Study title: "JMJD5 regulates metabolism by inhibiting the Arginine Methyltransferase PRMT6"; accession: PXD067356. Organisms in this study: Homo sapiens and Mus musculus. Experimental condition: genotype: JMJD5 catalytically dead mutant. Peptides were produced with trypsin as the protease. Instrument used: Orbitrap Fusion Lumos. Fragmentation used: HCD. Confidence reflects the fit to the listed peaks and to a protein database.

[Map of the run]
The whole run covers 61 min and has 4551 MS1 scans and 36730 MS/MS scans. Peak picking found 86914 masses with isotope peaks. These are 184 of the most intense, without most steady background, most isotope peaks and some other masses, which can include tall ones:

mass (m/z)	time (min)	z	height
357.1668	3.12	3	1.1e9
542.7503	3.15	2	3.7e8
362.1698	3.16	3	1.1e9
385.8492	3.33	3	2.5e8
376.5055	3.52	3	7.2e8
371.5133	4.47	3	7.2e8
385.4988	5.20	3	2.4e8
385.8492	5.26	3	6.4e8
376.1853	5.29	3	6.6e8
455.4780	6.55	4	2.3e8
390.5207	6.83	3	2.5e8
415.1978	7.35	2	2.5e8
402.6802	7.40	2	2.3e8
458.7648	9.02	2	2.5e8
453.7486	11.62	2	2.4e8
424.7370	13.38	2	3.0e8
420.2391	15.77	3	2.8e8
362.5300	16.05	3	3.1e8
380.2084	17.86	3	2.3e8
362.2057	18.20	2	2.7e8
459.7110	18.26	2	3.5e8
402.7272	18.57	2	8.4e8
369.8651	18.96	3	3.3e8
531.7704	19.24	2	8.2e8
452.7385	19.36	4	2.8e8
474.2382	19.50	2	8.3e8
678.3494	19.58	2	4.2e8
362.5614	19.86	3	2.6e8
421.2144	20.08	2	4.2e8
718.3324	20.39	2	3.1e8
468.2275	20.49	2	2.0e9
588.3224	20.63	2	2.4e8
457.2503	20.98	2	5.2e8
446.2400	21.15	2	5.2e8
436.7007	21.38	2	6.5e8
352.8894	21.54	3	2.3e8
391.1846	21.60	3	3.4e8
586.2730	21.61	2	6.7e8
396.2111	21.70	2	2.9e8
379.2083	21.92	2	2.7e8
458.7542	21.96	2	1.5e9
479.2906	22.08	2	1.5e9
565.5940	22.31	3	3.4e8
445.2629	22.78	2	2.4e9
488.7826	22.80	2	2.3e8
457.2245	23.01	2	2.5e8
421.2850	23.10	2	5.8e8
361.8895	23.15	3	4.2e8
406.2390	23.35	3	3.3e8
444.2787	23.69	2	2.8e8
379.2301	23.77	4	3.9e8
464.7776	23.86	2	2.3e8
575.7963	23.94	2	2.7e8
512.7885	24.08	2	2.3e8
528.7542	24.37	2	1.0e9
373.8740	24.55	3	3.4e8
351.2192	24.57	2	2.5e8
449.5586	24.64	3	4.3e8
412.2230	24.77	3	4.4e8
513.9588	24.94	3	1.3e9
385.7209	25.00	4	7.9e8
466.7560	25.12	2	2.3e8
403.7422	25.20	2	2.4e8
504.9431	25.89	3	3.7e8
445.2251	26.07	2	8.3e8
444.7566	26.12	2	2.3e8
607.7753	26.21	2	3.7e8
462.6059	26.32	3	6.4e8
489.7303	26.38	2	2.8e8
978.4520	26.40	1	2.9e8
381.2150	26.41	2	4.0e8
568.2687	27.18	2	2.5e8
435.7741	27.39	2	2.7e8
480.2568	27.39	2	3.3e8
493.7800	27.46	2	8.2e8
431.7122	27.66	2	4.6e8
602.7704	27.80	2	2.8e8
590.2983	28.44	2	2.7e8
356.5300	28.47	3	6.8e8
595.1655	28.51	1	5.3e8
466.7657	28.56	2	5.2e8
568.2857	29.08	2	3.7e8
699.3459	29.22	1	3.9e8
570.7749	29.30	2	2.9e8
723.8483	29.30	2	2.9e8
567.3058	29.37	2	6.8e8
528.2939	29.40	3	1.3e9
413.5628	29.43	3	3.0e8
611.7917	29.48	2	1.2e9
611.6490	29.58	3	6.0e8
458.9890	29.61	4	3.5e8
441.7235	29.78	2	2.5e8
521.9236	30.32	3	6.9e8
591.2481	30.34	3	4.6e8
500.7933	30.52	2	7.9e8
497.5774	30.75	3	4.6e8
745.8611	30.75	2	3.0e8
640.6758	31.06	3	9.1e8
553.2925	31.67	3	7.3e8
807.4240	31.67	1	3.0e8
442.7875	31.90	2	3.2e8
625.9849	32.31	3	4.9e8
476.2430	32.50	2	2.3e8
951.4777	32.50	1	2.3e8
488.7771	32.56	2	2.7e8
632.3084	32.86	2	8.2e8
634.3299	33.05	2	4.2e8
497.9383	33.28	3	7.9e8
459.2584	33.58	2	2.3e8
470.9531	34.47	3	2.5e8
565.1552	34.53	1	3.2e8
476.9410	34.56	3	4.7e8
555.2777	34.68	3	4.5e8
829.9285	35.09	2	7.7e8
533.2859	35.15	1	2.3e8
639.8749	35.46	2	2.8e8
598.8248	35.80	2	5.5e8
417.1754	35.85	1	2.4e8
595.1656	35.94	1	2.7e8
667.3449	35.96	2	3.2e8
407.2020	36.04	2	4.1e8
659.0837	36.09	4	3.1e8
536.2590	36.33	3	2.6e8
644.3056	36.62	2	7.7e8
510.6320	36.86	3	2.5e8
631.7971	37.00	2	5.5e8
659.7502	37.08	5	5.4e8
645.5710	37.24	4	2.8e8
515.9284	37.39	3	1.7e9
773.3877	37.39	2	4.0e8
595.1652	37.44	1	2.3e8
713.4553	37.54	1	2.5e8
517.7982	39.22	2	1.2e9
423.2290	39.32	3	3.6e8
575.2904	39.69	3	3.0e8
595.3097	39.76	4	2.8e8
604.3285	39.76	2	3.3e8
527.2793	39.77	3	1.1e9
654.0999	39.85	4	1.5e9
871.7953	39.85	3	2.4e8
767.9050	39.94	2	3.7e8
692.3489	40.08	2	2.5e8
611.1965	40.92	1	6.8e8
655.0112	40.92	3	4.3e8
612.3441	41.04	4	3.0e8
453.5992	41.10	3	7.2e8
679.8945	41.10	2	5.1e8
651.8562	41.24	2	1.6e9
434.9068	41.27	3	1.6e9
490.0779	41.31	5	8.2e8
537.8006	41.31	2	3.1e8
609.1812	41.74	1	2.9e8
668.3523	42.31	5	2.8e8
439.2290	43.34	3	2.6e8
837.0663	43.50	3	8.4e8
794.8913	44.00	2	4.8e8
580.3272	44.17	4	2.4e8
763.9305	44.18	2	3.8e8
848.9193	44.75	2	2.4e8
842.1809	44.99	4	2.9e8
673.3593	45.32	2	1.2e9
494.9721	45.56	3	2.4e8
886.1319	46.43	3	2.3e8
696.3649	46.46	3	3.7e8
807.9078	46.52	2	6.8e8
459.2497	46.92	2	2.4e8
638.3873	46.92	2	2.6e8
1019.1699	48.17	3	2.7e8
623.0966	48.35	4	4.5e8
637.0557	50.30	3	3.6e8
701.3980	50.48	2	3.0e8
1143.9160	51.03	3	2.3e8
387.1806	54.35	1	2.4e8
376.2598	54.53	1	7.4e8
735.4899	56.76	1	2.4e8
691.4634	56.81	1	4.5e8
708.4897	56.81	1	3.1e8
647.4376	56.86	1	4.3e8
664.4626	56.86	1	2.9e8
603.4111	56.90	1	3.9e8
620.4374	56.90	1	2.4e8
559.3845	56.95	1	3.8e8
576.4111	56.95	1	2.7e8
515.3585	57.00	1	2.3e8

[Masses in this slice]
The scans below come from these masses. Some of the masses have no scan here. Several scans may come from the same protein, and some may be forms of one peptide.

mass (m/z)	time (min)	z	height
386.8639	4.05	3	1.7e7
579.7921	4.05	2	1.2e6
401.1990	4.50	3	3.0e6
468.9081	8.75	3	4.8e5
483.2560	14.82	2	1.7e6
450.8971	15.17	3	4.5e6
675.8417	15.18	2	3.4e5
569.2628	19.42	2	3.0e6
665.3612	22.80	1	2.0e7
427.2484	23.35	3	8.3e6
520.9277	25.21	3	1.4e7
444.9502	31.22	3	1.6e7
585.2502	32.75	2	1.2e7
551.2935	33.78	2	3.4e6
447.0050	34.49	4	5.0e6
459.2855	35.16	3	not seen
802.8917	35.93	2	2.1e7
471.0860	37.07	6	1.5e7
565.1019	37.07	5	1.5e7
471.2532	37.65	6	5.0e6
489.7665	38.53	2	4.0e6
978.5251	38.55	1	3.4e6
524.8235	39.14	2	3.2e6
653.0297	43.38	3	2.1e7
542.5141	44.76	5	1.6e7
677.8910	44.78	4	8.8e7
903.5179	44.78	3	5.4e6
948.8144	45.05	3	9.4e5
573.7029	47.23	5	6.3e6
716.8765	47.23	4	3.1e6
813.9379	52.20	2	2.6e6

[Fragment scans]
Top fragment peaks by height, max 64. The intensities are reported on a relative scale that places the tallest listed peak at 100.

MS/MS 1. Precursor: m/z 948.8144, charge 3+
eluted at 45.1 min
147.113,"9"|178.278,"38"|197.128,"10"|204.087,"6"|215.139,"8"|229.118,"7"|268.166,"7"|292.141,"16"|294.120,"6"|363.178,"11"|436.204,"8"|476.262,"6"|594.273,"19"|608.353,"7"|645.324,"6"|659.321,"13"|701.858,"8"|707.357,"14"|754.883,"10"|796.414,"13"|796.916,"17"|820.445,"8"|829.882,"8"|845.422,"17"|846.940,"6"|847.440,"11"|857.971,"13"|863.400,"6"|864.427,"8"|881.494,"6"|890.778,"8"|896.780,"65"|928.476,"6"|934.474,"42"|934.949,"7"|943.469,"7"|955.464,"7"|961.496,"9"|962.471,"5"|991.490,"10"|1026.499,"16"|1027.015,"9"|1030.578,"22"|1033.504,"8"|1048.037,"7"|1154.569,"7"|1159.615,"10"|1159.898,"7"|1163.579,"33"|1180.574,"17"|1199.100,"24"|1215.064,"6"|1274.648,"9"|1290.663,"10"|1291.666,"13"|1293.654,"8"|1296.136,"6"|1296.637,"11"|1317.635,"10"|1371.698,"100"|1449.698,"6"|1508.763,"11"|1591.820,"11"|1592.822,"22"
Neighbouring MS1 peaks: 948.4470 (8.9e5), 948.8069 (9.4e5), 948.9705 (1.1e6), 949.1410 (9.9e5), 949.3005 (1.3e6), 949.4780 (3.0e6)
Candidates: {"PGHAGSINEVAFHPDEPIIISASSDKR": 0.45, "PGHAGSINEVAFHPDEPIILSASSDKR": 0.45}
From: U5 small nuclear ribonucleoprotein 40 kDa protein (SNRNP40, Q96DI7)
Assigned peaks (top candidate):
mz,ion
292.141,b3
363.178,b4
659.321,b13^2+
829.882,b16^2+
863.400,b9
934.474,a10
934.949,b18^2+
962.471,b10
991.490,b19^2+
1033.504,b11
1048.037,b20^2+
1180.574,b12
1317.635,b13

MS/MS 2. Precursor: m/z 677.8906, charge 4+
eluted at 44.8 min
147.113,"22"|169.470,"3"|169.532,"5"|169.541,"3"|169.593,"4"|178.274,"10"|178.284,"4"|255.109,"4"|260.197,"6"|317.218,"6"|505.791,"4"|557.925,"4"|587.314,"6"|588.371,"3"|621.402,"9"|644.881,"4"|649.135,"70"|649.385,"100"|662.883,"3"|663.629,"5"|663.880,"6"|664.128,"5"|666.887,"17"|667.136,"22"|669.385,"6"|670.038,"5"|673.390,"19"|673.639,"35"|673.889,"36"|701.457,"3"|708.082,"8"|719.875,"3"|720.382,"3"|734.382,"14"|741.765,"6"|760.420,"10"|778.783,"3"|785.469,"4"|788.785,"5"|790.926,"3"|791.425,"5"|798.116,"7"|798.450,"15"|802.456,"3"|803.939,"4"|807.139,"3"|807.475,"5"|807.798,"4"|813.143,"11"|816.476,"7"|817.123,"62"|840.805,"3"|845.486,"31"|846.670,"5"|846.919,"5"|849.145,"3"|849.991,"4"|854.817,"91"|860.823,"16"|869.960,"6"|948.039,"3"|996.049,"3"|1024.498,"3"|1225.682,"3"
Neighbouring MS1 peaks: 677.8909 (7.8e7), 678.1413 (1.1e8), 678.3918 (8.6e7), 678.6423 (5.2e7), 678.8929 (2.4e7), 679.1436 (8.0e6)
Candidates: {"DRTLTPLGREQAELTGLRLASLGLK": 0.99}
From: Serine/threonine-protein phosphatase PGAM5, mitochondrial (PGAM5, Q96HS1)
Assigned peaks:
mz,ion
147.113,y1
255.109,b2-NH3
260.197,y2
317.218,y3
505.791,b9^2+
587.314,b5
588.371,y6
621.402,y12^2+
649.135,y24^4+
649.385,y24^4+ iso1
670.038,b18^3+
673.390,parent-H2O^4+
673.639,parent-NH3^4+
673.889,parent-NH3^4+ iso1
701.457,y7
708.082,y20^3+
734.382,b13^2+
741.765,y21^3+
760.420,b21^3+
785.469,y15^2+
790.926,b14^2+
791.425,b14^2+ iso1
798.116,b22^3+
798.450,b22^3+ iso1
813.143,y23^3+
817.123,b23^3+
849.991,y16^2+
854.817,b24^3+
869.960,b16^2+
948.039,y18-NH3^2+

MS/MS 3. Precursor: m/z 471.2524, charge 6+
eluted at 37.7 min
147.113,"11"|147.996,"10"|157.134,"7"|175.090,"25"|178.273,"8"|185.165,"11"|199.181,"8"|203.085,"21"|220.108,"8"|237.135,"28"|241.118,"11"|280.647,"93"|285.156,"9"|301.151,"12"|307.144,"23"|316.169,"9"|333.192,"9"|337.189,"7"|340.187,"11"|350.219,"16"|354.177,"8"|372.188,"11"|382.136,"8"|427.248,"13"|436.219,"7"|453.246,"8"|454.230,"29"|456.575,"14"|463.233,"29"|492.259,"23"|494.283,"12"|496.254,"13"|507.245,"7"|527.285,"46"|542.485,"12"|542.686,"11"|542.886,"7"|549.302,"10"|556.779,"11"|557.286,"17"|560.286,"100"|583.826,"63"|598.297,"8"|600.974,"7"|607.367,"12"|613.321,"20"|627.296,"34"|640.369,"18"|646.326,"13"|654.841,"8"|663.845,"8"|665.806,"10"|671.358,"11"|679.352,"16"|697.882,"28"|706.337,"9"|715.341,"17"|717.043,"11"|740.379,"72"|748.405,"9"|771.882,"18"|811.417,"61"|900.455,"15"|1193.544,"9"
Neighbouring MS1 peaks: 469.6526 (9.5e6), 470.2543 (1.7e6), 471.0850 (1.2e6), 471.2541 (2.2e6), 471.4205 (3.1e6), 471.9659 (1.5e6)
Candidates: {"IVHSSMTRAIETTDIISRHLPGVC(cam)K with an M+1 precursor": 0.99}
From: Serine/threonine-protein phosphatase PGAM5, mitochondrial (PGAM5, Q96HS1)
Assigned peaks:
mz,ion
147.113,y1
185.165,a2
237.135,int. VH
280.647,y5^2+
307.144,y2
337.189,y6^2+
350.219,b3
427.248,y11^3+
463.233,y4
492.259,b9^2+
494.283,int. ISRH
527.285,y9^2+
560.286,y5
583.826,y10^2+
613.321,b11^2+
640.369,y11^2+
654.841,b12-H2O^2+
663.845,b12^2+
671.358,b18^3+
697.882,y12^2+
717.043,b19^3+
748.405,y13^2+
771.882,b14^2+

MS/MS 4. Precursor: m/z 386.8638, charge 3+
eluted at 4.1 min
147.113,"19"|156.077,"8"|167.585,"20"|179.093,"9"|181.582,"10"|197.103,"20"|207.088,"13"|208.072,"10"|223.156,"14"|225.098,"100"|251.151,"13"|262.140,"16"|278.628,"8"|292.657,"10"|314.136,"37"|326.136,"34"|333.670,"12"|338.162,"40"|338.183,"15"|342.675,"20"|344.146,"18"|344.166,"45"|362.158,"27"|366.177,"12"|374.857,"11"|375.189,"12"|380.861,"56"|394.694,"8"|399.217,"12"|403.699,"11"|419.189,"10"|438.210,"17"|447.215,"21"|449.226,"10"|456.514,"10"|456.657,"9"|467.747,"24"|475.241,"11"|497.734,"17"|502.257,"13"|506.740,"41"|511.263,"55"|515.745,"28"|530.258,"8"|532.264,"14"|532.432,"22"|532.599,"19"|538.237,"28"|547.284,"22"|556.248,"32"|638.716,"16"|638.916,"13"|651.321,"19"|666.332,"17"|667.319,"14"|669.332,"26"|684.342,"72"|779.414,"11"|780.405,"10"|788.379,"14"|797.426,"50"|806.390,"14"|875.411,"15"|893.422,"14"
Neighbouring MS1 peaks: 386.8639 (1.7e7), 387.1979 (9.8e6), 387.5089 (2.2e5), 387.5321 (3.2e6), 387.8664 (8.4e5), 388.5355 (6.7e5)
Candidates: {"HSHLHREDK": 0.99}
From: Stromal interaction molecule 2 (STIM2, Q9P246)
Assigned peaks:
mz,ion
147.113,y1
181.582,b3^2+
197.103,a2
207.088,b2-H2O
223.156,int. HL-CO
225.098,b2
251.151,int. HL
262.140,y2
333.670,y5-H2O^2+
338.183,int. SHL
342.675,y5^2+
344.146,b3-H2O
362.158,b3
380.861,parent-H2O^3+
399.217,y6^2+
449.226,b7^2+
467.747,y7^2+
475.241,b4
497.734,b8-H2O^2+
502.257,y8-H2O^2+
506.740,b8^2+
511.263,y8^2+
530.258,y4-NH3
538.237,int. HRED
547.284,y4
666.332,y5-H2O
667.319,y5-NH3
684.342,y5
779.414,y6-H2O
780.405,y6-NH3
797.426,y6

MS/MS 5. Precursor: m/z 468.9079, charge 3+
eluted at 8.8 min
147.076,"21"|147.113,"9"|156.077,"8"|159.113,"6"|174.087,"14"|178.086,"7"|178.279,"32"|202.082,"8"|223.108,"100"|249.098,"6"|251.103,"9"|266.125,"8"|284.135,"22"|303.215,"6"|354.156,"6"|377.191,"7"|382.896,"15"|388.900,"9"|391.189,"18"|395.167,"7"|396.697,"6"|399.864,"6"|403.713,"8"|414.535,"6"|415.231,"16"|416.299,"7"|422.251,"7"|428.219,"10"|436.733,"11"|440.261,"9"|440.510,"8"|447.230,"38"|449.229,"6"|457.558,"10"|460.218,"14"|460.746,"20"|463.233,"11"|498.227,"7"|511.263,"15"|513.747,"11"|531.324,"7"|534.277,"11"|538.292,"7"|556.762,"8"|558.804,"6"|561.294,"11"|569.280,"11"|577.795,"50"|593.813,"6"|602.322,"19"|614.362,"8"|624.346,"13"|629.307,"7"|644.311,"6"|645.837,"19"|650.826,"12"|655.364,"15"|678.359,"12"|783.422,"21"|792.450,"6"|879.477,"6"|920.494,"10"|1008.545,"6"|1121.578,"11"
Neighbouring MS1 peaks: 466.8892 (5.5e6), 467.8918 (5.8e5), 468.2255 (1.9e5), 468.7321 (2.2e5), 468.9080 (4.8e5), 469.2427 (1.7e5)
Candidates: {"NSSQRAHLVQHQ": 0.99}
From: Zinc finger protein 655 (ZNF655, Q8N720)
Assigned peaks:
mz,ion
147.076,y1
174.087,a2
202.082,b2
266.125,y2-H2O
284.135,y2
391.189,b7^2+
395.167,y3-NH3
463.233,parent-NH3^3+
511.263,y4
558.804,y9^2+
561.294,b10^2+
593.813,y10-NH3^2+
602.322,y10^2+
624.346,y5
644.311,b6
645.837,y11^2+
1121.578,b10

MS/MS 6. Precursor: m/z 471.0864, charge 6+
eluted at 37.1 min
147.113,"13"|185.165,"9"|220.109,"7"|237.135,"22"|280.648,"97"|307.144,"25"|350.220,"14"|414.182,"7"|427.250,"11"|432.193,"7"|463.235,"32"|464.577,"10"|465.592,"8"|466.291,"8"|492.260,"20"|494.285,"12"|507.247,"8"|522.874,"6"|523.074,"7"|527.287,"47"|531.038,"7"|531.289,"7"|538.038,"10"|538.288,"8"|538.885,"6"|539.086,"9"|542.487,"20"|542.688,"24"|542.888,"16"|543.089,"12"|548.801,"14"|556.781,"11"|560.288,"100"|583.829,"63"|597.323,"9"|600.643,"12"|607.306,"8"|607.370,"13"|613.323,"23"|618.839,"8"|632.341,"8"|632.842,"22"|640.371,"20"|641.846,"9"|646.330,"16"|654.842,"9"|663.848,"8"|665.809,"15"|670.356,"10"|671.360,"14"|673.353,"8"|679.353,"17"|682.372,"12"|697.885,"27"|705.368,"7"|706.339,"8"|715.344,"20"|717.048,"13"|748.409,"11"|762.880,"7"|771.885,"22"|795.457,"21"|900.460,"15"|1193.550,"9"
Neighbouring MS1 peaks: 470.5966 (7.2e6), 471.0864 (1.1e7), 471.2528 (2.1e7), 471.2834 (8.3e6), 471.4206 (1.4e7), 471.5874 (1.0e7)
Candidates: {"IVHSSMTRAIETTDIISRHLPGVC(cam)K": 0.99}
From: Serine/threonine-protein phosphatase PGAM5, mitochondrial (PGAM5, Q96HS1)
Assigned peaks:
mz,ion
147.113,y1
185.165,a2
237.135,int. VH
280.648,y5^2+
307.144,y2
350.220,b3
414.182,int. PGVC(cam)
427.250,y11^3+
463.235,y4
465.592,y12^3+
492.260,b9^2+
494.285,int. ISRH
527.287,y9^2+
548.801,b10^2+
560.288,y5
583.829,y10^2+
613.323,b11^2+
640.371,y11^2+
654.842,b12-H2O^2+
663.848,b12^2+
671.360,b18^3+
697.885,y12^2+
705.368,b13-H2O^2+
717.048,b19^3+
748.409,y13^2+
762.880,b14-H2O^2+
771.885,b14^2+

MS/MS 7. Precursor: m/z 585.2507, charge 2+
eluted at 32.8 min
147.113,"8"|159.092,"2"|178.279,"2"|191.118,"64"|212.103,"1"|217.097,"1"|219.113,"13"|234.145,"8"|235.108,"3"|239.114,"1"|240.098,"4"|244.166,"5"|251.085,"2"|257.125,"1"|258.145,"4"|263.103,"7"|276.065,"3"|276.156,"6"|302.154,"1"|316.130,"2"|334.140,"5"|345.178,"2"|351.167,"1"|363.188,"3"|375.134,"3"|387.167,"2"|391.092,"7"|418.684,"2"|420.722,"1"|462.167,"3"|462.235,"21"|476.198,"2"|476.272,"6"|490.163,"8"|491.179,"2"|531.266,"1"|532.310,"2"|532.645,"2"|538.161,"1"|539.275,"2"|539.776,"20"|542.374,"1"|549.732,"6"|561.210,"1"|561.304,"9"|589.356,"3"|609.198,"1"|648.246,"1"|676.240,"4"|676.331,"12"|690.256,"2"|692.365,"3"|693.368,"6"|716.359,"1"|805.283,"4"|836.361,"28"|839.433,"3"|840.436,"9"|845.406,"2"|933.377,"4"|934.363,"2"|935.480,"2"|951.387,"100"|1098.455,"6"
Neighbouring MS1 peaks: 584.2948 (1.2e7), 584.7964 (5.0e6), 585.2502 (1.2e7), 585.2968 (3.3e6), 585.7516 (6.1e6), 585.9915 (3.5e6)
Candidates: {"AFDC(cam)DVWEK": 0.99}
From: Zinc finger protein 655 (ZNF655, Q8N720)
Assigned peaks:
mz,ion
147.113,y1
159.092,Imm-W
191.118,a2
219.113,b2
235.108,int. FD-CO
258.145,y2-H2O
263.103,int. FD
276.065,int. DC(cam)
276.156,y2
316.130,b3-H2O
334.140,b3
375.134,int. C(cam)DV
391.092,int. DC(cam)D
418.684,y6^2+
462.235,y3
476.198,y7^2+
490.163,int. DC(cam)DV
538.161,int. FDC(cam)D
549.732,y8^2+
561.210,int. C(cam)DVW
561.304,y4
609.198,b5
676.331,y5
690.256,b6-H2O
836.361,y6
933.377,y7-H2O
934.363,y7-NH3
951.387,y7
1098.455,y8

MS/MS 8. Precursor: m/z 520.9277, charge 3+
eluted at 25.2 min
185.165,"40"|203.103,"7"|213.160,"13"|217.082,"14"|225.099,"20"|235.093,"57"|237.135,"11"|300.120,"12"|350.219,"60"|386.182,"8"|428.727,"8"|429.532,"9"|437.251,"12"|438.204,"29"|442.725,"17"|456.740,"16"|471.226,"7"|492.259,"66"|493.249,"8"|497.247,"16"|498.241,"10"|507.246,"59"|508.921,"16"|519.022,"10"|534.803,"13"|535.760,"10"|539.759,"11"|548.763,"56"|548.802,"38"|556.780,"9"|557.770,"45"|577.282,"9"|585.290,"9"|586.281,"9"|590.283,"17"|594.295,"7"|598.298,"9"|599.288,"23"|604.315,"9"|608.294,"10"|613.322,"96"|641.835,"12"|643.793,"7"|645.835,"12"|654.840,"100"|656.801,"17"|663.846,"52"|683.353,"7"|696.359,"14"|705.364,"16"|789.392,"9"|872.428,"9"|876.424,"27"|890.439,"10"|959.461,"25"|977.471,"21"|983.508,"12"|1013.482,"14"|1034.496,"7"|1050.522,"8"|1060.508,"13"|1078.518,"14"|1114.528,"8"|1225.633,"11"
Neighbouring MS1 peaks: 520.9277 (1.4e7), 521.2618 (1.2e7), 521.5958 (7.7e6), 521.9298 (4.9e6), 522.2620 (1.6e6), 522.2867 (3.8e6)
Against scan 6, the neutral mass is about 1260.71 Da lighter. Recurring here: scan 6's b3, b9^2+, b10^2+, b11^2+ and b12^2+.
Candidates: {"IVHSSMTRAIETTD": 0.99}
From: Serine/threonine-protein phosphatase PGAM5, mitochondrial (PGAM5, Q96HS1)
Assigned peaks:
mz,ion
185.165,a2
203.103,int. TT
213.160,b2
217.082,y2-H2O
225.099,int. HS
235.093,y2
237.135,int. VH
350.219,b3
437.251,b4
456.740,b8^2+
492.259,b9^2+
548.802,b10^2+
604.315,b11-H2O^2+
613.322,b11^2+
654.840,b12-H2O^2+
663.846,b12^2+
705.364,b13-H2O^2+
983.508,b9
1225.633,b11

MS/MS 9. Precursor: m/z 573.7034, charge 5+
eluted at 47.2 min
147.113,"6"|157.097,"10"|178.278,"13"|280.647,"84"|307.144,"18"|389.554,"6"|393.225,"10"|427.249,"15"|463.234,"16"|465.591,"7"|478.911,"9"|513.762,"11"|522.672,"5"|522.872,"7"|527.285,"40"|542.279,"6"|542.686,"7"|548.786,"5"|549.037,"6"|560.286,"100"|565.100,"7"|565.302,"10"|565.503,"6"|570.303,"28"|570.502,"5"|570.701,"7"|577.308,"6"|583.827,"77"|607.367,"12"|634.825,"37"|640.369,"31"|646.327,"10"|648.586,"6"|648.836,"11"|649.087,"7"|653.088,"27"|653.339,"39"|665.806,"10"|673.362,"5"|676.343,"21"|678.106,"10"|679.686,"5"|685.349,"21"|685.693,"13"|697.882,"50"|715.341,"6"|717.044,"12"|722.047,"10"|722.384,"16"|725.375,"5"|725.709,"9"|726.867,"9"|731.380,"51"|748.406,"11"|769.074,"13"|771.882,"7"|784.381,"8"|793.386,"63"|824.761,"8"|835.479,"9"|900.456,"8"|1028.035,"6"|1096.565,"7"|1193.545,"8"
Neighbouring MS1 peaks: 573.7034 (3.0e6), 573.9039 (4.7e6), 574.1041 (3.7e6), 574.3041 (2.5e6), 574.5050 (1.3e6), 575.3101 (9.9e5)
Relative to scan 6, this peptide measures about 43.01 Da heavier. The peaks in common include that scan's y5^2+, y9^2+, y10^2+, y11^2+, y11^3+, y12^2+, y12^3+ and y13^2+. Moved by the same mass, divided by the ion's charge: scan 6's b3 to 393.225, b9^2+ to 513.762, b10^2+ to 570.303, b11^2+ to 634.825, b12^2+ to 685.349.
Candidates: {"(carb)-IVHSSMTRAIETTDIISRHLPGVC(cam)K": 0.90}
From: Serine/threonine-protein phosphatase PGAM5, mitochondrial (PGAM5, Q96HS1)
Assigned peaks:
mz,ion
147.113,y1
157.097,b1
280.647,y5^2+
307.144,y2
389.554,y10^3+
393.225,b3
427.249,y11^3+
463.234,y4
465.591,y12^3+
513.762,b9^2+
522.672,y23^5+
522.872,y23^5+ iso1
527.285,y9^2+
560.286,y5
570.303,b10^2+
583.827,y10^2+
634.825,b11^2+
640.369,y11^2+
676.343,b12-H2O^2+
685.349,b12^2+
685.693,b18^3+
697.882,y12^2+
726.867,b13-H2O^2+
731.380,b19^3+
748.406,y13^2+
769.074,b20^3+
784.381,b14-H2O^2+
793.386,b14^2+
824.761,y22^3+
1028.035,b18^2+
1096.565,b19^2+

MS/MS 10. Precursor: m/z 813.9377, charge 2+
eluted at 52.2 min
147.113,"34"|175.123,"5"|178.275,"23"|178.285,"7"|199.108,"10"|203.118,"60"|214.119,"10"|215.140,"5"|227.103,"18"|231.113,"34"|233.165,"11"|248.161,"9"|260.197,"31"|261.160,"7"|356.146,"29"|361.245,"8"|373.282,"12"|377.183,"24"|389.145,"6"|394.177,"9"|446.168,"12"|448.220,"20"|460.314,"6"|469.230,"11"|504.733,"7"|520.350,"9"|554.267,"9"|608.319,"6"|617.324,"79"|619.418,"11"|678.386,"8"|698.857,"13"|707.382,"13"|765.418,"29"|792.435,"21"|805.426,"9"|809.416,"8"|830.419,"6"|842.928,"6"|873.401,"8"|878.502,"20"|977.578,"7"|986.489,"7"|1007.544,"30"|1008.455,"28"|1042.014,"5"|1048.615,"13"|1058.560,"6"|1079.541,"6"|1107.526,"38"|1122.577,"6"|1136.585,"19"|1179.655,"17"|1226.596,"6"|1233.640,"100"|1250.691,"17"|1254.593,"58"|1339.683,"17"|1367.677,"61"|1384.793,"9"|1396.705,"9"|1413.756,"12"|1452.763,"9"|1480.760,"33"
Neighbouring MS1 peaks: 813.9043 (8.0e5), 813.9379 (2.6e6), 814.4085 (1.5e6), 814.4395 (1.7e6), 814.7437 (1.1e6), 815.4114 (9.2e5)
Candidates: {"(carb)-GIYAMASRDVFLLK": 0.80}
From: Kinesin-like protein KIF2C (KIF2C, Q99661), if the peptide is right
Assigned peaks:
mz,ion
147.113,y1
214.119,b2
233.165,int. FL-CO
260.197,y2
261.160,int. FL
373.282,y3
377.183,b3
448.220,b4
504.733,b9^2+
520.350,y4
554.267,b10^2+
619.418,y5
707.382,y12^2+
805.426,parent-NH3^2+
977.578,y8
1008.455,b9
1048.615,y9
1107.526,b10
1179.655,y10
1226.596,a11
1250.691,y11
1254.593,b11
1339.683,a12
1367.677,b12
1413.756,y12
1452.763,a13
1480.760,b13

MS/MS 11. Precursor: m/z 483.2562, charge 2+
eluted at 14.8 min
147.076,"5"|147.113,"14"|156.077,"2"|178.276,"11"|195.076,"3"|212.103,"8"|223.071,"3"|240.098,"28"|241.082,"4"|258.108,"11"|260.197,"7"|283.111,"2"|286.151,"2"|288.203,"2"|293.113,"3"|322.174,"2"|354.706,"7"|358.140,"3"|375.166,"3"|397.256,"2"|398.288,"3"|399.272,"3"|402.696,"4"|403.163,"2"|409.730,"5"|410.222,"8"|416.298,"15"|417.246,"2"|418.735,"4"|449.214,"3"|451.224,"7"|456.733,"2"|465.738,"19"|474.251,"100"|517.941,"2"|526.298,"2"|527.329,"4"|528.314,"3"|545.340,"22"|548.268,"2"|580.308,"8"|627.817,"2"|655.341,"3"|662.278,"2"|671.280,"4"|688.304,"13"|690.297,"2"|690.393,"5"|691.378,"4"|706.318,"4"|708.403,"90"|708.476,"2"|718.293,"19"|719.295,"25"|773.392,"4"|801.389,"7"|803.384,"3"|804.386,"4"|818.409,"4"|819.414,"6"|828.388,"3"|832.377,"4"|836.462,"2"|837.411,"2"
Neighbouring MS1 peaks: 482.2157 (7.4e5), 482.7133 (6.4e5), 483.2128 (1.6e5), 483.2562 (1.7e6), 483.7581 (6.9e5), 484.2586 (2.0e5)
Candidates: {"EQYERLK": 0.99}
From: Cysteine-rich protein 2-binding protein (KAT14, Q9H8E8)
Assigned peaks:
mz,ion
147.113,y1
240.098,b2-H2O
241.082,b2-NH3
258.108,b2
260.197,y2
286.151,int. ER
293.113,int. YE
354.706,y5^2+
398.288,y3-H2O
399.272,y3-NH3
403.163,b3-H2O
409.730,y6-H2O^2+
410.222,y6-NH3^2+
416.298,y3
418.735,y6^2+
449.214,int. YER
474.251,parent-H2O^2+
527.329,y4-H2O
528.314,y4-NH3
545.340,y4
688.304,b5-H2O
690.393,y5-H2O
691.378,y5-NH3
706.318,b5
708.403,y5
801.389,b6-H2O
836.462,y6
Likely co-fragmented peptide: M(ox)YEEHLK, charge 2, m/z 483.22; its peaks: y3 397.256, y4 526.298, y5 655.341, y6 818.409

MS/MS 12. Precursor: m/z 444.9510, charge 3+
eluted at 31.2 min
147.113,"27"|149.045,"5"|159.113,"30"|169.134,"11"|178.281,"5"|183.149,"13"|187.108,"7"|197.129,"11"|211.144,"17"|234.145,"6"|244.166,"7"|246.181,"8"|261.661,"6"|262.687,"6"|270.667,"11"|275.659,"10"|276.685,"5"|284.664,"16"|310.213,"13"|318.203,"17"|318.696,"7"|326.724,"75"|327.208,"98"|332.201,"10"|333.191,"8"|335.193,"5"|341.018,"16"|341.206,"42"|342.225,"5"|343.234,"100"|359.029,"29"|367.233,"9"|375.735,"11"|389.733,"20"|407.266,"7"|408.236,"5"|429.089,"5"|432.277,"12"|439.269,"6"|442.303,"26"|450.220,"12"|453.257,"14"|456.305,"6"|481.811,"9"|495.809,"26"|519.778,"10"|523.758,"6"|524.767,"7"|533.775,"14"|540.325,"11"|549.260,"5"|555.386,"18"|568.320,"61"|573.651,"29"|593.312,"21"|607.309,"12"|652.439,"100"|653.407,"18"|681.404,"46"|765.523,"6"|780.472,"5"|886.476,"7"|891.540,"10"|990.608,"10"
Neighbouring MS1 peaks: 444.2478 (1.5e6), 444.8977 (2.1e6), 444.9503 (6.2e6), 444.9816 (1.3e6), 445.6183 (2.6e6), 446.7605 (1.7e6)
Candidates: {"RKGPELPLVPVK": 0.99}
From: U5 small nuclear ribonucleoprotein 40 kDa protein (SNRNP40, Q96DI7)
Assigned peaks:
mz,ion
147.113,y1
169.134,int. VP-CO
183.149,int. LP-CO
197.129,int. VP
211.144,int. LP
246.181,y2
275.659,b5-H2O^2+
284.664,b5^2+
310.213,int. PLV
326.724,y6^2+
332.201,b6-H2O^2+
341.206,b6^2+
342.225,b3
343.234,y3
389.733,b7^2+
407.266,int. PLVP
442.303,y4
495.809,b9^2+
540.325,a5
555.386,y5
568.320,b5
652.439,y6
653.407,a6
681.404,b6
765.523,y7
891.540,b8
990.608,b9

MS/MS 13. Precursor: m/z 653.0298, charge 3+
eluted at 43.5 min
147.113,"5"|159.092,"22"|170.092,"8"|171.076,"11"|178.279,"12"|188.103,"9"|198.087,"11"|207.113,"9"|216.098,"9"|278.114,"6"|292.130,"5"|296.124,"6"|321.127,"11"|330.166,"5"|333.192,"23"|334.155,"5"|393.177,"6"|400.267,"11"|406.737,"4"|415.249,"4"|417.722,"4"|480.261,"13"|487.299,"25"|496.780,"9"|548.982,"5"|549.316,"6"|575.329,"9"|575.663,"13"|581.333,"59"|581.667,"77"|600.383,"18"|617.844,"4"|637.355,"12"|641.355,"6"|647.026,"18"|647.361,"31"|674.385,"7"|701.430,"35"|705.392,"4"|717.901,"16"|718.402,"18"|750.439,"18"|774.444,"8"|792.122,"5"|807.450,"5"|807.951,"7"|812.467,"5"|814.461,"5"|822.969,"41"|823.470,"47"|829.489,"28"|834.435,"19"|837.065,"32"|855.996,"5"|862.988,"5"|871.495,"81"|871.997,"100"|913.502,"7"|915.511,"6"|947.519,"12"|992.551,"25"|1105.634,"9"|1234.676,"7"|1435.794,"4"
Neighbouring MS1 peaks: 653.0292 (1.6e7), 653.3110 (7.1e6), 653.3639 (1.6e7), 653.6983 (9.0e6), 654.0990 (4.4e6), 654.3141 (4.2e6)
Candidates: {"QSPPLSLEIYQTLSPRK": 0.99}
From: Stromal interaction molecule 2 (STIM2, Q9P246)
Assigned peaks:
mz,ion
147.113,y1
188.103,a2
198.087,b2-H2O
216.098,b2
292.130,int. YQ
296.124,b3-NH3
330.166,int. SLE
393.177,b4-NH3
400.267,y3
406.737,y7-NH3^2+
415.249,y7^2+
487.299,y4
496.780,y8^2+
548.982,y14^3+
549.316,y14^3+ iso1
581.333,y15^3+
581.667,y15^3+ iso1
600.383,y5
617.844,y10^2+
637.355,int. PPLSLE
647.026,parent-H2O^3+
647.361,parent-NH3^3+
674.385,y11^2+
701.430,y6
705.392,b7-H2O
717.901,y12^2+
718.402,y12^2+ iso1
774.444,y13^2+
812.467,y7-NH3
814.461,y14-NH3^2+
822.969,y14^2+
823.470,y14^2+ iso1
829.489,y7
834.435,b8-H2O
862.988,y15-NH3^2+
871.495,y15^2+
871.997,y15^2+ iso1
947.519,b9-H2O
992.551,y8
1105.634,y9
1234.676,y10

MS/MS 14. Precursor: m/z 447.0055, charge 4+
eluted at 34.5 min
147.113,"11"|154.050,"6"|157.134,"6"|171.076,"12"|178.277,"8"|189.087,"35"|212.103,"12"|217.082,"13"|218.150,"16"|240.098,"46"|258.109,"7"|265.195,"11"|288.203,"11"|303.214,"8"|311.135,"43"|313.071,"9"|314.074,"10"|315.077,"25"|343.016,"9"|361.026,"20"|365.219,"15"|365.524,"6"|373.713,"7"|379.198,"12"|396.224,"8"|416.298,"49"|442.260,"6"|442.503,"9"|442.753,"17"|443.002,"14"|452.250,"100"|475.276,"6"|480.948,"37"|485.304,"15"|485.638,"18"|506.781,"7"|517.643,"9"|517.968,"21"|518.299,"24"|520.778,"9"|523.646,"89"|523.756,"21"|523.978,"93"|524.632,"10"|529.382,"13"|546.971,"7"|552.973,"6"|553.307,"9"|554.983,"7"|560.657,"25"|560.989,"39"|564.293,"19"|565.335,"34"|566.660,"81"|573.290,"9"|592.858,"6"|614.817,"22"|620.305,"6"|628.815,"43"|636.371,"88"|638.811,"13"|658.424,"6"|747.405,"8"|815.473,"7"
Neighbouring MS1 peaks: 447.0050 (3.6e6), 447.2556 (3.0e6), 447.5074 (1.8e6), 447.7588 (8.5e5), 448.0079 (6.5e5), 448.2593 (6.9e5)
Candidates: {"SEDRLERLQEILRK": 0.99}
From: Zinc finger protein 655 (ZNF655, Q8N720)
Assigned peaks:
mz,ion
147.113,y1
189.087,a2
217.082,b2
265.195,y4^2+
303.214,y2
416.298,y3
442.503,parent-H2O^4+
442.753,parent-NH3^4+
443.002,parent-NH3^4+ iso1
485.304,y11^3+
485.638,y11^3+ iso1
523.646,y12^3+
523.978,y12^3+ iso1
529.382,y4
546.971,b13^3+
564.293,b9^2+
566.660,y13^3+
592.858,y9^2+
620.305,b10-NH3^2+
628.815,b10^2+
658.424,y5

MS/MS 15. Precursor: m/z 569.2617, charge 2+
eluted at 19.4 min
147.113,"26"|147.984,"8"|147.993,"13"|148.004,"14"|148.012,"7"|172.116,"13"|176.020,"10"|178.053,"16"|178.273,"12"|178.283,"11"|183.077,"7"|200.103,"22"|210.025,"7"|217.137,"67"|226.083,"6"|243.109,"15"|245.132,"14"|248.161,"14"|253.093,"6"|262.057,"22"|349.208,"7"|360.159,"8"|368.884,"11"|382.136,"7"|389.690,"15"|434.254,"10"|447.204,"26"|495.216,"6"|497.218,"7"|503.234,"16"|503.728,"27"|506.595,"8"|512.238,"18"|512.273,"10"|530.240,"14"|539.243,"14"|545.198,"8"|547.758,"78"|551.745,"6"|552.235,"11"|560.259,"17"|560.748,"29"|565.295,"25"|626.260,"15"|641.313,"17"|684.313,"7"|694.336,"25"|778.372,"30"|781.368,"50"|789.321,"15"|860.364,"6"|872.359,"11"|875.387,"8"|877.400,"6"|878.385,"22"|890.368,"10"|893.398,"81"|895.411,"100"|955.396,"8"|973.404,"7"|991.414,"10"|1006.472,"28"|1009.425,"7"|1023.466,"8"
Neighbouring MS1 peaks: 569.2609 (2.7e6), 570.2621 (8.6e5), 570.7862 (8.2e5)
Candidates: {"(carb)-AQNSEMRMK": 0.70}
From: Kinesin-like protein KIF2C (KIF2C, Q99661), if the peptide is right
Assigned peaks:
mz,ion
147.113,y1
226.083,b2-NH3
243.109,b2
434.254,y3
503.234,y8-H2O^2+
503.728,y8-NH3^2+
512.238,y8^2+
560.259,parent-H2O^2+
560.748,parent-NH3^2+
565.295,y4
694.336,y5
781.368,y6
860.364,b7
877.400,y7-H2O
878.385,y7-NH3
895.411,y7
973.404,b8-H2O
991.414,b8
1023.466,y8

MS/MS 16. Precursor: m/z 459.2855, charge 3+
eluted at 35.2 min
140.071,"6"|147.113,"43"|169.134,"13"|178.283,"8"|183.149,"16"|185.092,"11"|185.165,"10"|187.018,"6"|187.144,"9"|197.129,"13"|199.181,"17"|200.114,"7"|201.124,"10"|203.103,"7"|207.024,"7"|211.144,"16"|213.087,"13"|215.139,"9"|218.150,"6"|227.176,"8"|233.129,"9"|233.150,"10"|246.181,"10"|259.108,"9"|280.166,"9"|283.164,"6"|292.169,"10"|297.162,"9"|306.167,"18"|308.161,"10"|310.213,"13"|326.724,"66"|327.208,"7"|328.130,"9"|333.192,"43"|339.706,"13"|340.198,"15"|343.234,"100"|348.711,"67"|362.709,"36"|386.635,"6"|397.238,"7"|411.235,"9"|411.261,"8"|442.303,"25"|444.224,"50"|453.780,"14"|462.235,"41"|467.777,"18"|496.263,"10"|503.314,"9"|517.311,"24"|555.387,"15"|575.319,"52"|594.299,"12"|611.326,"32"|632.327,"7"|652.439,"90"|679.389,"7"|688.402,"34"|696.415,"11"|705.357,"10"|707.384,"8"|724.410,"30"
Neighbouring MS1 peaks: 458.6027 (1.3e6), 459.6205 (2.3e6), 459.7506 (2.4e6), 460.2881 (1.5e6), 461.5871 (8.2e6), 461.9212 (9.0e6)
Compared with scan 12, this peptide measures about 43.00 Da heavier. The peaks in common include scan 12's y1, y2, y3, y4, y5, y6 and y6^2+. Moved by the same mass, divided by the ion's charge: scan 12's b5 to 611.326, b5^2+ to 306.167, b6 to 724.410, b6^2+ to 362.709, b7^2+ to 411.235.
Candidates: {"(carb)-RKGPELPLVPVK": 0.60}
From: U5 small nuclear ribonucleoprotein 40 kDa protein (SNRNP40, Q96DI7), if the peptide is right
Assigned peaks:
mz,ion
147.113,y1
169.134,int. VP-CO
183.149,int. LP-CO
197.129,int. VP
200.114,b1
211.144,int. LP
246.181,y2
297.162,b5-H2O^2+
306.167,b5^2+
310.213,int. PLV
326.724,y6^2+
343.234,y3
362.709,b6^2+
411.235,b7^2+
442.303,y4
467.777,b8^2+
517.311,b9^2+
555.387,y5
594.299,b5-NH3
611.326,b5
652.439,y6
696.415,a6
707.384,b6-NH3
724.410,b6

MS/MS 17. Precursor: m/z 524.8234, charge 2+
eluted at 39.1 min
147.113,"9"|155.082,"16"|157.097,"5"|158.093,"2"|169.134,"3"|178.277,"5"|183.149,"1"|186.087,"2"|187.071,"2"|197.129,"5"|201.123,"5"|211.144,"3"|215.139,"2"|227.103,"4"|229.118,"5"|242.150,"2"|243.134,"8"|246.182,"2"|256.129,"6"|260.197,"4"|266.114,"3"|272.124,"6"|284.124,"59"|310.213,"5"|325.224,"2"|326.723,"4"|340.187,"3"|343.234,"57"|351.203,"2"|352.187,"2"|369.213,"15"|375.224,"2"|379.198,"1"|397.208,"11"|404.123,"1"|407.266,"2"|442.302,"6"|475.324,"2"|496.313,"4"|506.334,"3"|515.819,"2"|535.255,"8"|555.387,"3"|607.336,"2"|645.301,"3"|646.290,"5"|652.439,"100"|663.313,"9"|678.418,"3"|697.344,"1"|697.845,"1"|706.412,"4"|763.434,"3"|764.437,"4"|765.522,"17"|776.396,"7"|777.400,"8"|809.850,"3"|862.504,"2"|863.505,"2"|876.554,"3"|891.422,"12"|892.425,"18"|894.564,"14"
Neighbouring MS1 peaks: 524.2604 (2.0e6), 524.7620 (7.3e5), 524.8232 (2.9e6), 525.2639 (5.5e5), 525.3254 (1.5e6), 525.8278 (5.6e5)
Against scan 12, this peptide measures about 284.20 Da lighter. Recurring here: that scan's y1, y2, y3, y4, y5, y6, y6^2+ and y7. Shifted by that mass: scan 12's b5 to 284.124 (b3 here), b6 to 397.208 (b4 here), b9 to 706.412 (b7 here).
Candidates: {"GPELPLVPVK": 0.99}
From: U5 small nuclear ribonucleoprotein 40 kDa protein (SNRNP40, Q96DI7)
Assigned peaks:
mz,ion
147.113,y1
155.082,b2
169.134,int. VP-CO
183.149,int. LP-CO
197.129,int. VP
211.144,int. LP
215.139,int. EL-CO
227.103,int. PE
243.134,int. EL
246.182,y2
256.129,a3
266.114,b3-H2O
284.124,b3
310.213,int. PLV
325.224,y3-H2O
326.723,y6^2+
340.187,int. PEL
343.234,y3
369.213,a4
379.198,b4-H2O
397.208,b4
407.266,int. PLVP
442.302,y4
496.313,y9^2+
506.334,int. PLVPV
515.819,parent-H2O^2+
555.387,y5
652.439,y6
678.418,a7
706.412,b7
765.522,y7
876.554,y8-H2O
894.564,y8

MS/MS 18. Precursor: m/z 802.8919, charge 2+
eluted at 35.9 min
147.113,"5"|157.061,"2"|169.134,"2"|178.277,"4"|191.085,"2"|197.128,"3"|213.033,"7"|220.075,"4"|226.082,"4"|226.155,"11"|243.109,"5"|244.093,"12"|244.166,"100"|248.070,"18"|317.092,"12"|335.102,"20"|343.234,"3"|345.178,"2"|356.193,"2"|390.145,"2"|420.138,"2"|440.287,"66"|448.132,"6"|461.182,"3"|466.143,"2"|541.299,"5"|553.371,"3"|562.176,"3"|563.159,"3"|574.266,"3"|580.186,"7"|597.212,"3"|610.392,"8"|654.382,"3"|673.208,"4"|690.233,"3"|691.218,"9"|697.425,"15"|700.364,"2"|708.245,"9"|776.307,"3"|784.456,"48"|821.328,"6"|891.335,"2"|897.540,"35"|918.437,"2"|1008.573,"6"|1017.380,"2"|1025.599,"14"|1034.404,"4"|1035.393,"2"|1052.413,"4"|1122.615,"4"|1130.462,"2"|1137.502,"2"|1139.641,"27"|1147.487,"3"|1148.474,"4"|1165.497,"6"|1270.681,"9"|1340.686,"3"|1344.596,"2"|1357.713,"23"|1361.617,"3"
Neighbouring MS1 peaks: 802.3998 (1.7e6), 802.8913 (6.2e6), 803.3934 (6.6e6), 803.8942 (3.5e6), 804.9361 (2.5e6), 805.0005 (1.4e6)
Candidates: {"SC(cam)SMNQLSSGIPVPK": 0.99}
From: Stromal interaction molecule 2 (STIM2, Q9P246)
Assigned peaks:
mz,ion
147.113,y1
169.134,int. PV-CO
197.128,int. PV
220.075,a2
226.155,y2-H2O
243.109,int. NQ
244.166,y2
248.070,b2
317.092,b3-H2O
335.102,b3
343.234,y3
345.178,int. LSSG
356.193,int. NQL
440.287,y4
448.132,b4-H2O
461.182,int. SMNQ
466.143,b4
553.371,y5
562.176,b5-H2O
563.159,b5-NH3
580.186,b5
610.392,y6
690.233,b6-H2O
691.218,b6-NH3
697.425,y7
708.245,b6
784.456,y8
821.328,b7
891.335,b8-NH3
897.540,y9
1008.573,y10-NH3
1025.599,y10
1034.404,b10-H2O
1035.393,b10-NH3
1052.413,b10
1122.615,y11-NH3
1137.502,a11
1139.641,y11
1147.487,b11-H2O
1148.474,b11-NH3
1165.497,b11
1270.681,y12
1340.686,y13-NH3
1344.596,b13-NH3
1357.713,y13
1361.617,b13

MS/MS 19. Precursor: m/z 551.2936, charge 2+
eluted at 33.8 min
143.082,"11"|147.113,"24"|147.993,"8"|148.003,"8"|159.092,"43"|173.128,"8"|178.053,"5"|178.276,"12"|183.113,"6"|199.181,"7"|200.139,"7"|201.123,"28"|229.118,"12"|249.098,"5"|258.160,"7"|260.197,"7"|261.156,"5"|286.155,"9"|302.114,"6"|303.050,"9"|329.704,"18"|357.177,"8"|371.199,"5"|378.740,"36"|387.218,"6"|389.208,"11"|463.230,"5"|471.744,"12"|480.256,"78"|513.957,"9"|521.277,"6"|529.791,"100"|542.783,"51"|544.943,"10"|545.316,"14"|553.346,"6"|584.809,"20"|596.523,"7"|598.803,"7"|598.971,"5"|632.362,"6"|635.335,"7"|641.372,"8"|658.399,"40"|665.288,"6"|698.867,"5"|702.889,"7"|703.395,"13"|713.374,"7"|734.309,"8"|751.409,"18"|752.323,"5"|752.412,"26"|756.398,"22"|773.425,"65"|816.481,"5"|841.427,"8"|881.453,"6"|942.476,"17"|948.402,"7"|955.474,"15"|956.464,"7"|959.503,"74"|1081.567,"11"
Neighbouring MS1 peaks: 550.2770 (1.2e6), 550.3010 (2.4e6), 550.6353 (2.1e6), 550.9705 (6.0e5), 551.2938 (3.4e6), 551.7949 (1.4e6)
Candidates: {"(carb)-VWDLRQNK": 0.85}
From: U5 small nuclear ribonucleoprotein 40 kDa protein (SNRNP40, Q96DI7)
Assigned peaks:
mz,ion
143.082,b1
147.113,y1
159.092,Imm-W
201.123,int. DL-CO
229.118,int. DL
261.156,y2
302.114,int. WD
329.704,y5^2+
387.218,y6^2+
471.744,y7-NH3^2+
480.256,y7^2+
542.783,parent-NH3^2+
545.316,y4
641.372,y5-NH3
658.399,y5
713.374,b5
756.398,y6-NH3
773.425,y6
841.427,b6
942.476,y7-NH3
955.474,b7
959.503,y7

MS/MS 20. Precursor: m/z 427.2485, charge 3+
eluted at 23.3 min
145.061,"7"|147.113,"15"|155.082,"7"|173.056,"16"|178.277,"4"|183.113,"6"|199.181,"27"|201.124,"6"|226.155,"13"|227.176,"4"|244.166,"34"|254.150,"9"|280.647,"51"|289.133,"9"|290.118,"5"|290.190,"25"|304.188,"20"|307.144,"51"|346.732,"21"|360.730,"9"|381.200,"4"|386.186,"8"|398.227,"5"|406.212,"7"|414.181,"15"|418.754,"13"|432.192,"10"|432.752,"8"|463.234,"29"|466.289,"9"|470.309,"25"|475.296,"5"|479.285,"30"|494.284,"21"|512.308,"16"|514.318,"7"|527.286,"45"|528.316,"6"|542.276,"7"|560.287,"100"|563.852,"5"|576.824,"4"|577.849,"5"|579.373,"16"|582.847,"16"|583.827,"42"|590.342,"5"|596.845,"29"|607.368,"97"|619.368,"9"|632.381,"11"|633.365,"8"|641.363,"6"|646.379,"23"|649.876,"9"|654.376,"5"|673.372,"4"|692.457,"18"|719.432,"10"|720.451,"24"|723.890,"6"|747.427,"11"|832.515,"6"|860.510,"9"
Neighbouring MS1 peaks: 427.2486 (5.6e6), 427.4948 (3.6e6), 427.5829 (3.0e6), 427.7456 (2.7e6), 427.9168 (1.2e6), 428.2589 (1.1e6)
Against scan 6, the neutral mass is about 1541.75 Da lighter. Recurring here: that scan's y1, y2, y4, y5, y5^2+, y9^2+ and y10^2+.
Candidates: {"IISRHLPGVC(cam)K": 0.99}
From: Serine/threonine-protein phosphatase PGAM5, mitochondrial (PGAM5, Q96HS1)
Assigned peaks:
mz,ion
147.113,y1
155.082,int. PG
183.113,int. IS-H2O
199.181,a2
201.124,int. IS
227.176,b2
254.150,int. PGV
280.647,y5^2+
289.133,y2-H2O
290.118,y2-NH3
304.188,b5^2+
307.144,y2
360.730,b6^2+
381.200,int. SRH
406.212,y3
414.181,int. PGVC(cam)
463.234,y4
470.309,b4
494.284,int. ISRH
527.286,y9^2+
560.287,y5
579.373,a5
583.827,y10^2+
590.342,b5-NH3
607.368,b5
673.372,y6
692.457,a6
720.451,b6

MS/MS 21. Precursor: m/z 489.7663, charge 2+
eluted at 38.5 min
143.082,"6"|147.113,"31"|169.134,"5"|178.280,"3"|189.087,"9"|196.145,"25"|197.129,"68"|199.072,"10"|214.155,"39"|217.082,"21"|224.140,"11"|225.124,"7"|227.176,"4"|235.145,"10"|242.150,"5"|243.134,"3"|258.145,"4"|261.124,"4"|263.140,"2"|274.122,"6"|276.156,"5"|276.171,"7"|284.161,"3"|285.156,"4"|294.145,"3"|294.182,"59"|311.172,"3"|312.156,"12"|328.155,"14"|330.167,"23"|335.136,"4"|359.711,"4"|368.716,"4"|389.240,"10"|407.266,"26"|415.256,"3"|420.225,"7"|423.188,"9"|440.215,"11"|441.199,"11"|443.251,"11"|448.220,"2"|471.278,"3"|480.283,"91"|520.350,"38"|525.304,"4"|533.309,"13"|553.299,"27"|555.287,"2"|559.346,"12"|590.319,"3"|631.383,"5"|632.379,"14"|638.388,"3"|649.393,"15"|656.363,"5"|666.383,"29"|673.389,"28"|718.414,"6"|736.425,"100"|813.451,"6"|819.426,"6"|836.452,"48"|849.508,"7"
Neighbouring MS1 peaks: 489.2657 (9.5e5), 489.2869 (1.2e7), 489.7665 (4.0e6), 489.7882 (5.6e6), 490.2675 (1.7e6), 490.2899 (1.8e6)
Candidates: {"(carb)-VYNGILEK": 0.90}
From: Stromal interaction molecule 2 (STIM2, Q9P246)
Assigned peaks:
mz,ion
143.082,b1
147.113,y1
258.145,y2-H2O
276.156,y2
389.240,y3
559.346,y5
656.363,y6-NH3
673.389,y6
819.426,y7-NH3
836.452,y7

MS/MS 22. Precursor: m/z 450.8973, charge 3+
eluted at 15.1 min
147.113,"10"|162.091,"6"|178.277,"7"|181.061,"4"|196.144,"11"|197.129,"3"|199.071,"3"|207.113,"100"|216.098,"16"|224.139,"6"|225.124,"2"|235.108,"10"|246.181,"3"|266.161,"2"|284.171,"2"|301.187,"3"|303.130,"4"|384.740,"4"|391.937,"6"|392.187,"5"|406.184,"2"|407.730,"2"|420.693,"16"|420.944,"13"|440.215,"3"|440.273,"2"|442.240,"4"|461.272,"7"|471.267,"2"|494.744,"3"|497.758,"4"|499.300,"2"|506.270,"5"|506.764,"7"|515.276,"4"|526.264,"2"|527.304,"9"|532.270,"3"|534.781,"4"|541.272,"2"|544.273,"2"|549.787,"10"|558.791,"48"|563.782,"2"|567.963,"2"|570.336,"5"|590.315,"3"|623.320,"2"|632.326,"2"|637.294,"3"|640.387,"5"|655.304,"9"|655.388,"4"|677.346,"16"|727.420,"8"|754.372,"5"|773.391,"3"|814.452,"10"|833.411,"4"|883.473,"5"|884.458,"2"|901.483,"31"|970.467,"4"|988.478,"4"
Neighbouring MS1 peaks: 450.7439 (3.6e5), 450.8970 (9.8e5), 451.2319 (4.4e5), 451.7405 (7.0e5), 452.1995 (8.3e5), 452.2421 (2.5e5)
Candidates: {"SFSQSSSLSRHK": 0.99}
From: Zinc finger protein 655 (ZNF655, Q8N720)
Assigned peaks:
mz,ion
147.113,y1
207.113,a2
216.098,int. SQ
235.108,b2
266.161,y2-H2O
284.171,y2
303.130,int. SQS
407.730,y7^2+
440.273,y3
442.240,y8-H2O^2+
506.270,y9-H2O^2+
506.764,y9-NH3^2+
515.276,y9^2+
527.304,y4
549.787,y10-H2O^2+
558.791,y10^2+
623.320,y11-H2O^2+
632.326,y11^2+
640.387,y5
727.420,y6
814.452,y7
883.473,y8-H2O
884.458,y8-NH3
901.483,y8

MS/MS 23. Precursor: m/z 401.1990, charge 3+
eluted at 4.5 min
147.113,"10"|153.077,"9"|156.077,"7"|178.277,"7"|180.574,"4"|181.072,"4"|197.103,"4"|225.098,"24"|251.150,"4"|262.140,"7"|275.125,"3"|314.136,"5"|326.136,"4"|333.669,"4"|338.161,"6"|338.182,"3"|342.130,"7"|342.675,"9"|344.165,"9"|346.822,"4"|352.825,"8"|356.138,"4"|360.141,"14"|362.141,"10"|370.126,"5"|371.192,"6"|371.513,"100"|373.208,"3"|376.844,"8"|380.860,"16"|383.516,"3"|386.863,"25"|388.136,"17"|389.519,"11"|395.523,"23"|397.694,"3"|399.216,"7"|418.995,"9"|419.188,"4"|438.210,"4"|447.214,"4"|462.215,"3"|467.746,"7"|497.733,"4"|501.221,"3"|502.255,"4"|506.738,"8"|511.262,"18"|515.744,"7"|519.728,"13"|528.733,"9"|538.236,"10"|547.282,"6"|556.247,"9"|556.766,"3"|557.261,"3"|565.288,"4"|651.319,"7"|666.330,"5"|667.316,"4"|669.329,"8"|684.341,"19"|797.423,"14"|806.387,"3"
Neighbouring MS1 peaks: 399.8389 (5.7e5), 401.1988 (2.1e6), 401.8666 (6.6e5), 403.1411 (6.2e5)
Relative to scan 4, the neutral mass is about 43.01 Da heavier. Shared peaks include scan 4's y2, y4, y5, y5^2+, y6, y6^2+, y7^2+ and y8^2+.
Candidates: {"(carb)-HSHLHREDK": 0.85}
From: Stromal interaction molecule 2 (STIM2, Q9P246)
Assigned peaks:
mz,ion
147.113,y1
153.077,a1
181.072,b1
262.140,y2
333.669,y5-H2O^2+
338.182,int. SHL
342.675,y5^2+
395.523,parent-NH3^3+
397.694,b6-NH3^2+
399.216,y6^2+
462.215,b7-NH3^2+
467.746,y7^2+
502.255,y8-H2O^2+
511.262,y8^2+
519.728,b8-NH3^2+
538.236,int. HRED
547.282,y4
666.330,y5-H2O
667.316,y5-NH3
684.341,y5
797.423,y6

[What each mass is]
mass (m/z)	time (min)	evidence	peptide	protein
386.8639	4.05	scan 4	HSHLHREDK	STIM2
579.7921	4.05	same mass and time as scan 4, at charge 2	HSHLHREDK	STIM2
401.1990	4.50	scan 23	(carb)-HSHLHREDK	STIM2
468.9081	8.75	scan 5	NSSQRAHLVQHQ	ZNF655
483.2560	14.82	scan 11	EQYERLK	KAT14
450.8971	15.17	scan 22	SFSQSSSLSRHK	ZNF655
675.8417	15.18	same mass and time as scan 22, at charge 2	SFSQSSSLSRHK	ZNF655
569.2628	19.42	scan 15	(carb)-AQNSEMRMK (uncertain)	KIF2C, if the peptide is right
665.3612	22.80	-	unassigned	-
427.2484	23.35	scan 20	IISRHLPGVC(cam)K	PGAM5
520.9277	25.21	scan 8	IVHSSMTRAIETTD	PGAM5
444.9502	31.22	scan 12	RKGPELPLVPVK	SNRNP40
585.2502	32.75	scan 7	AFDC(cam)DVWEK	ZNF655
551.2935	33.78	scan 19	(carb)-VWDLRQNK	SNRNP40
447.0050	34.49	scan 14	SEDRLERLQEILRK	ZNF655
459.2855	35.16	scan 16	(carb)-RKGPELPLVPVK (uncertain)	SNRNP40, if the peptide is right
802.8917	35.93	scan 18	SC(cam)SMNQLSSGIPVPK	STIM2
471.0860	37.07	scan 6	IVHSSMTRAIETTDIISRHLPGVC(cam)K	PGAM5
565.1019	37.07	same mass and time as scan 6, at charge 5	IVHSSMTRAIETTDIISRHLPGVC(cam)K	PGAM5
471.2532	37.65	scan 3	IVHSSMTRAIETTDIISRHLPGVC(cam)K with an M+1 precursor	PGAM5
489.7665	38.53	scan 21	(carb)-VYNGILEK	STIM2
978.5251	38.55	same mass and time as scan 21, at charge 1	(carb)-VYNGILEK	STIM2
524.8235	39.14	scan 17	GPELPLVPVK	SNRNP40
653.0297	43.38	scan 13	QSPPLSLEIYQTLSPRK	STIM2
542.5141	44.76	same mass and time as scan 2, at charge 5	DRTLTPLGREQAELTGLRLASLGLK	PGAM5
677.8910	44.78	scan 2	DRTLTPLGREQAELTGLRLASLGLK	PGAM5
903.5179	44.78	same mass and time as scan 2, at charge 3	DRTLTPLGREQAELTGLRLASLGLK	PGAM5
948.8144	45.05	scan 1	PGHAGSINEVAFHPDEPIIISASSDKR (I or L uncertain)	SNRNP40
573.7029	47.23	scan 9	(carb)-IVHSSMTRAIETTDIISRHLPGVC(cam)K	PGAM5
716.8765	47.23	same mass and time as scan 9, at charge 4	(carb)-IVHSSMTRAIETTDIISRHLPGVC(cam)K	PGAM5
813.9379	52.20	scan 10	(carb)-GIYAMASRDVFLLK (uncertain)	KIF2C, if the peptide is right

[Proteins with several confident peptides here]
- Scans 1, 12, 17 and 19: 4 peptides of U5 small nuclear ribonucleoprotein 40 kDa protein (SNRNP40, Q96DI7). These scans cover residues 7-18, 219-226 and 324-350 of its 357 residues. Scan 16 may belong here too.
- Scans 2, 3, 6, 8, 9 and 20: 4 peptides of Serine/threonine-protein phosphatase PGAM5, mitochondrial (PGAM5, Q96HS1). These scans cover residues 117-141 and 145-169 of its 289 residues.
- Scans 4, 13, 18, 21 and 23: 4 peptides of Stromal interaction molecule 2 (STIM2, Q9P246). These scans cover residues 109-117, 608-624 and 670-692 of its 746 residues.
- Scans 5, 7, 14 and 22: 4 peptides of Zinc finger protein 655 (ZNF655, Q8N720). These scans cover residues 92-105, 248-259 and 463-483 of its 491 residues.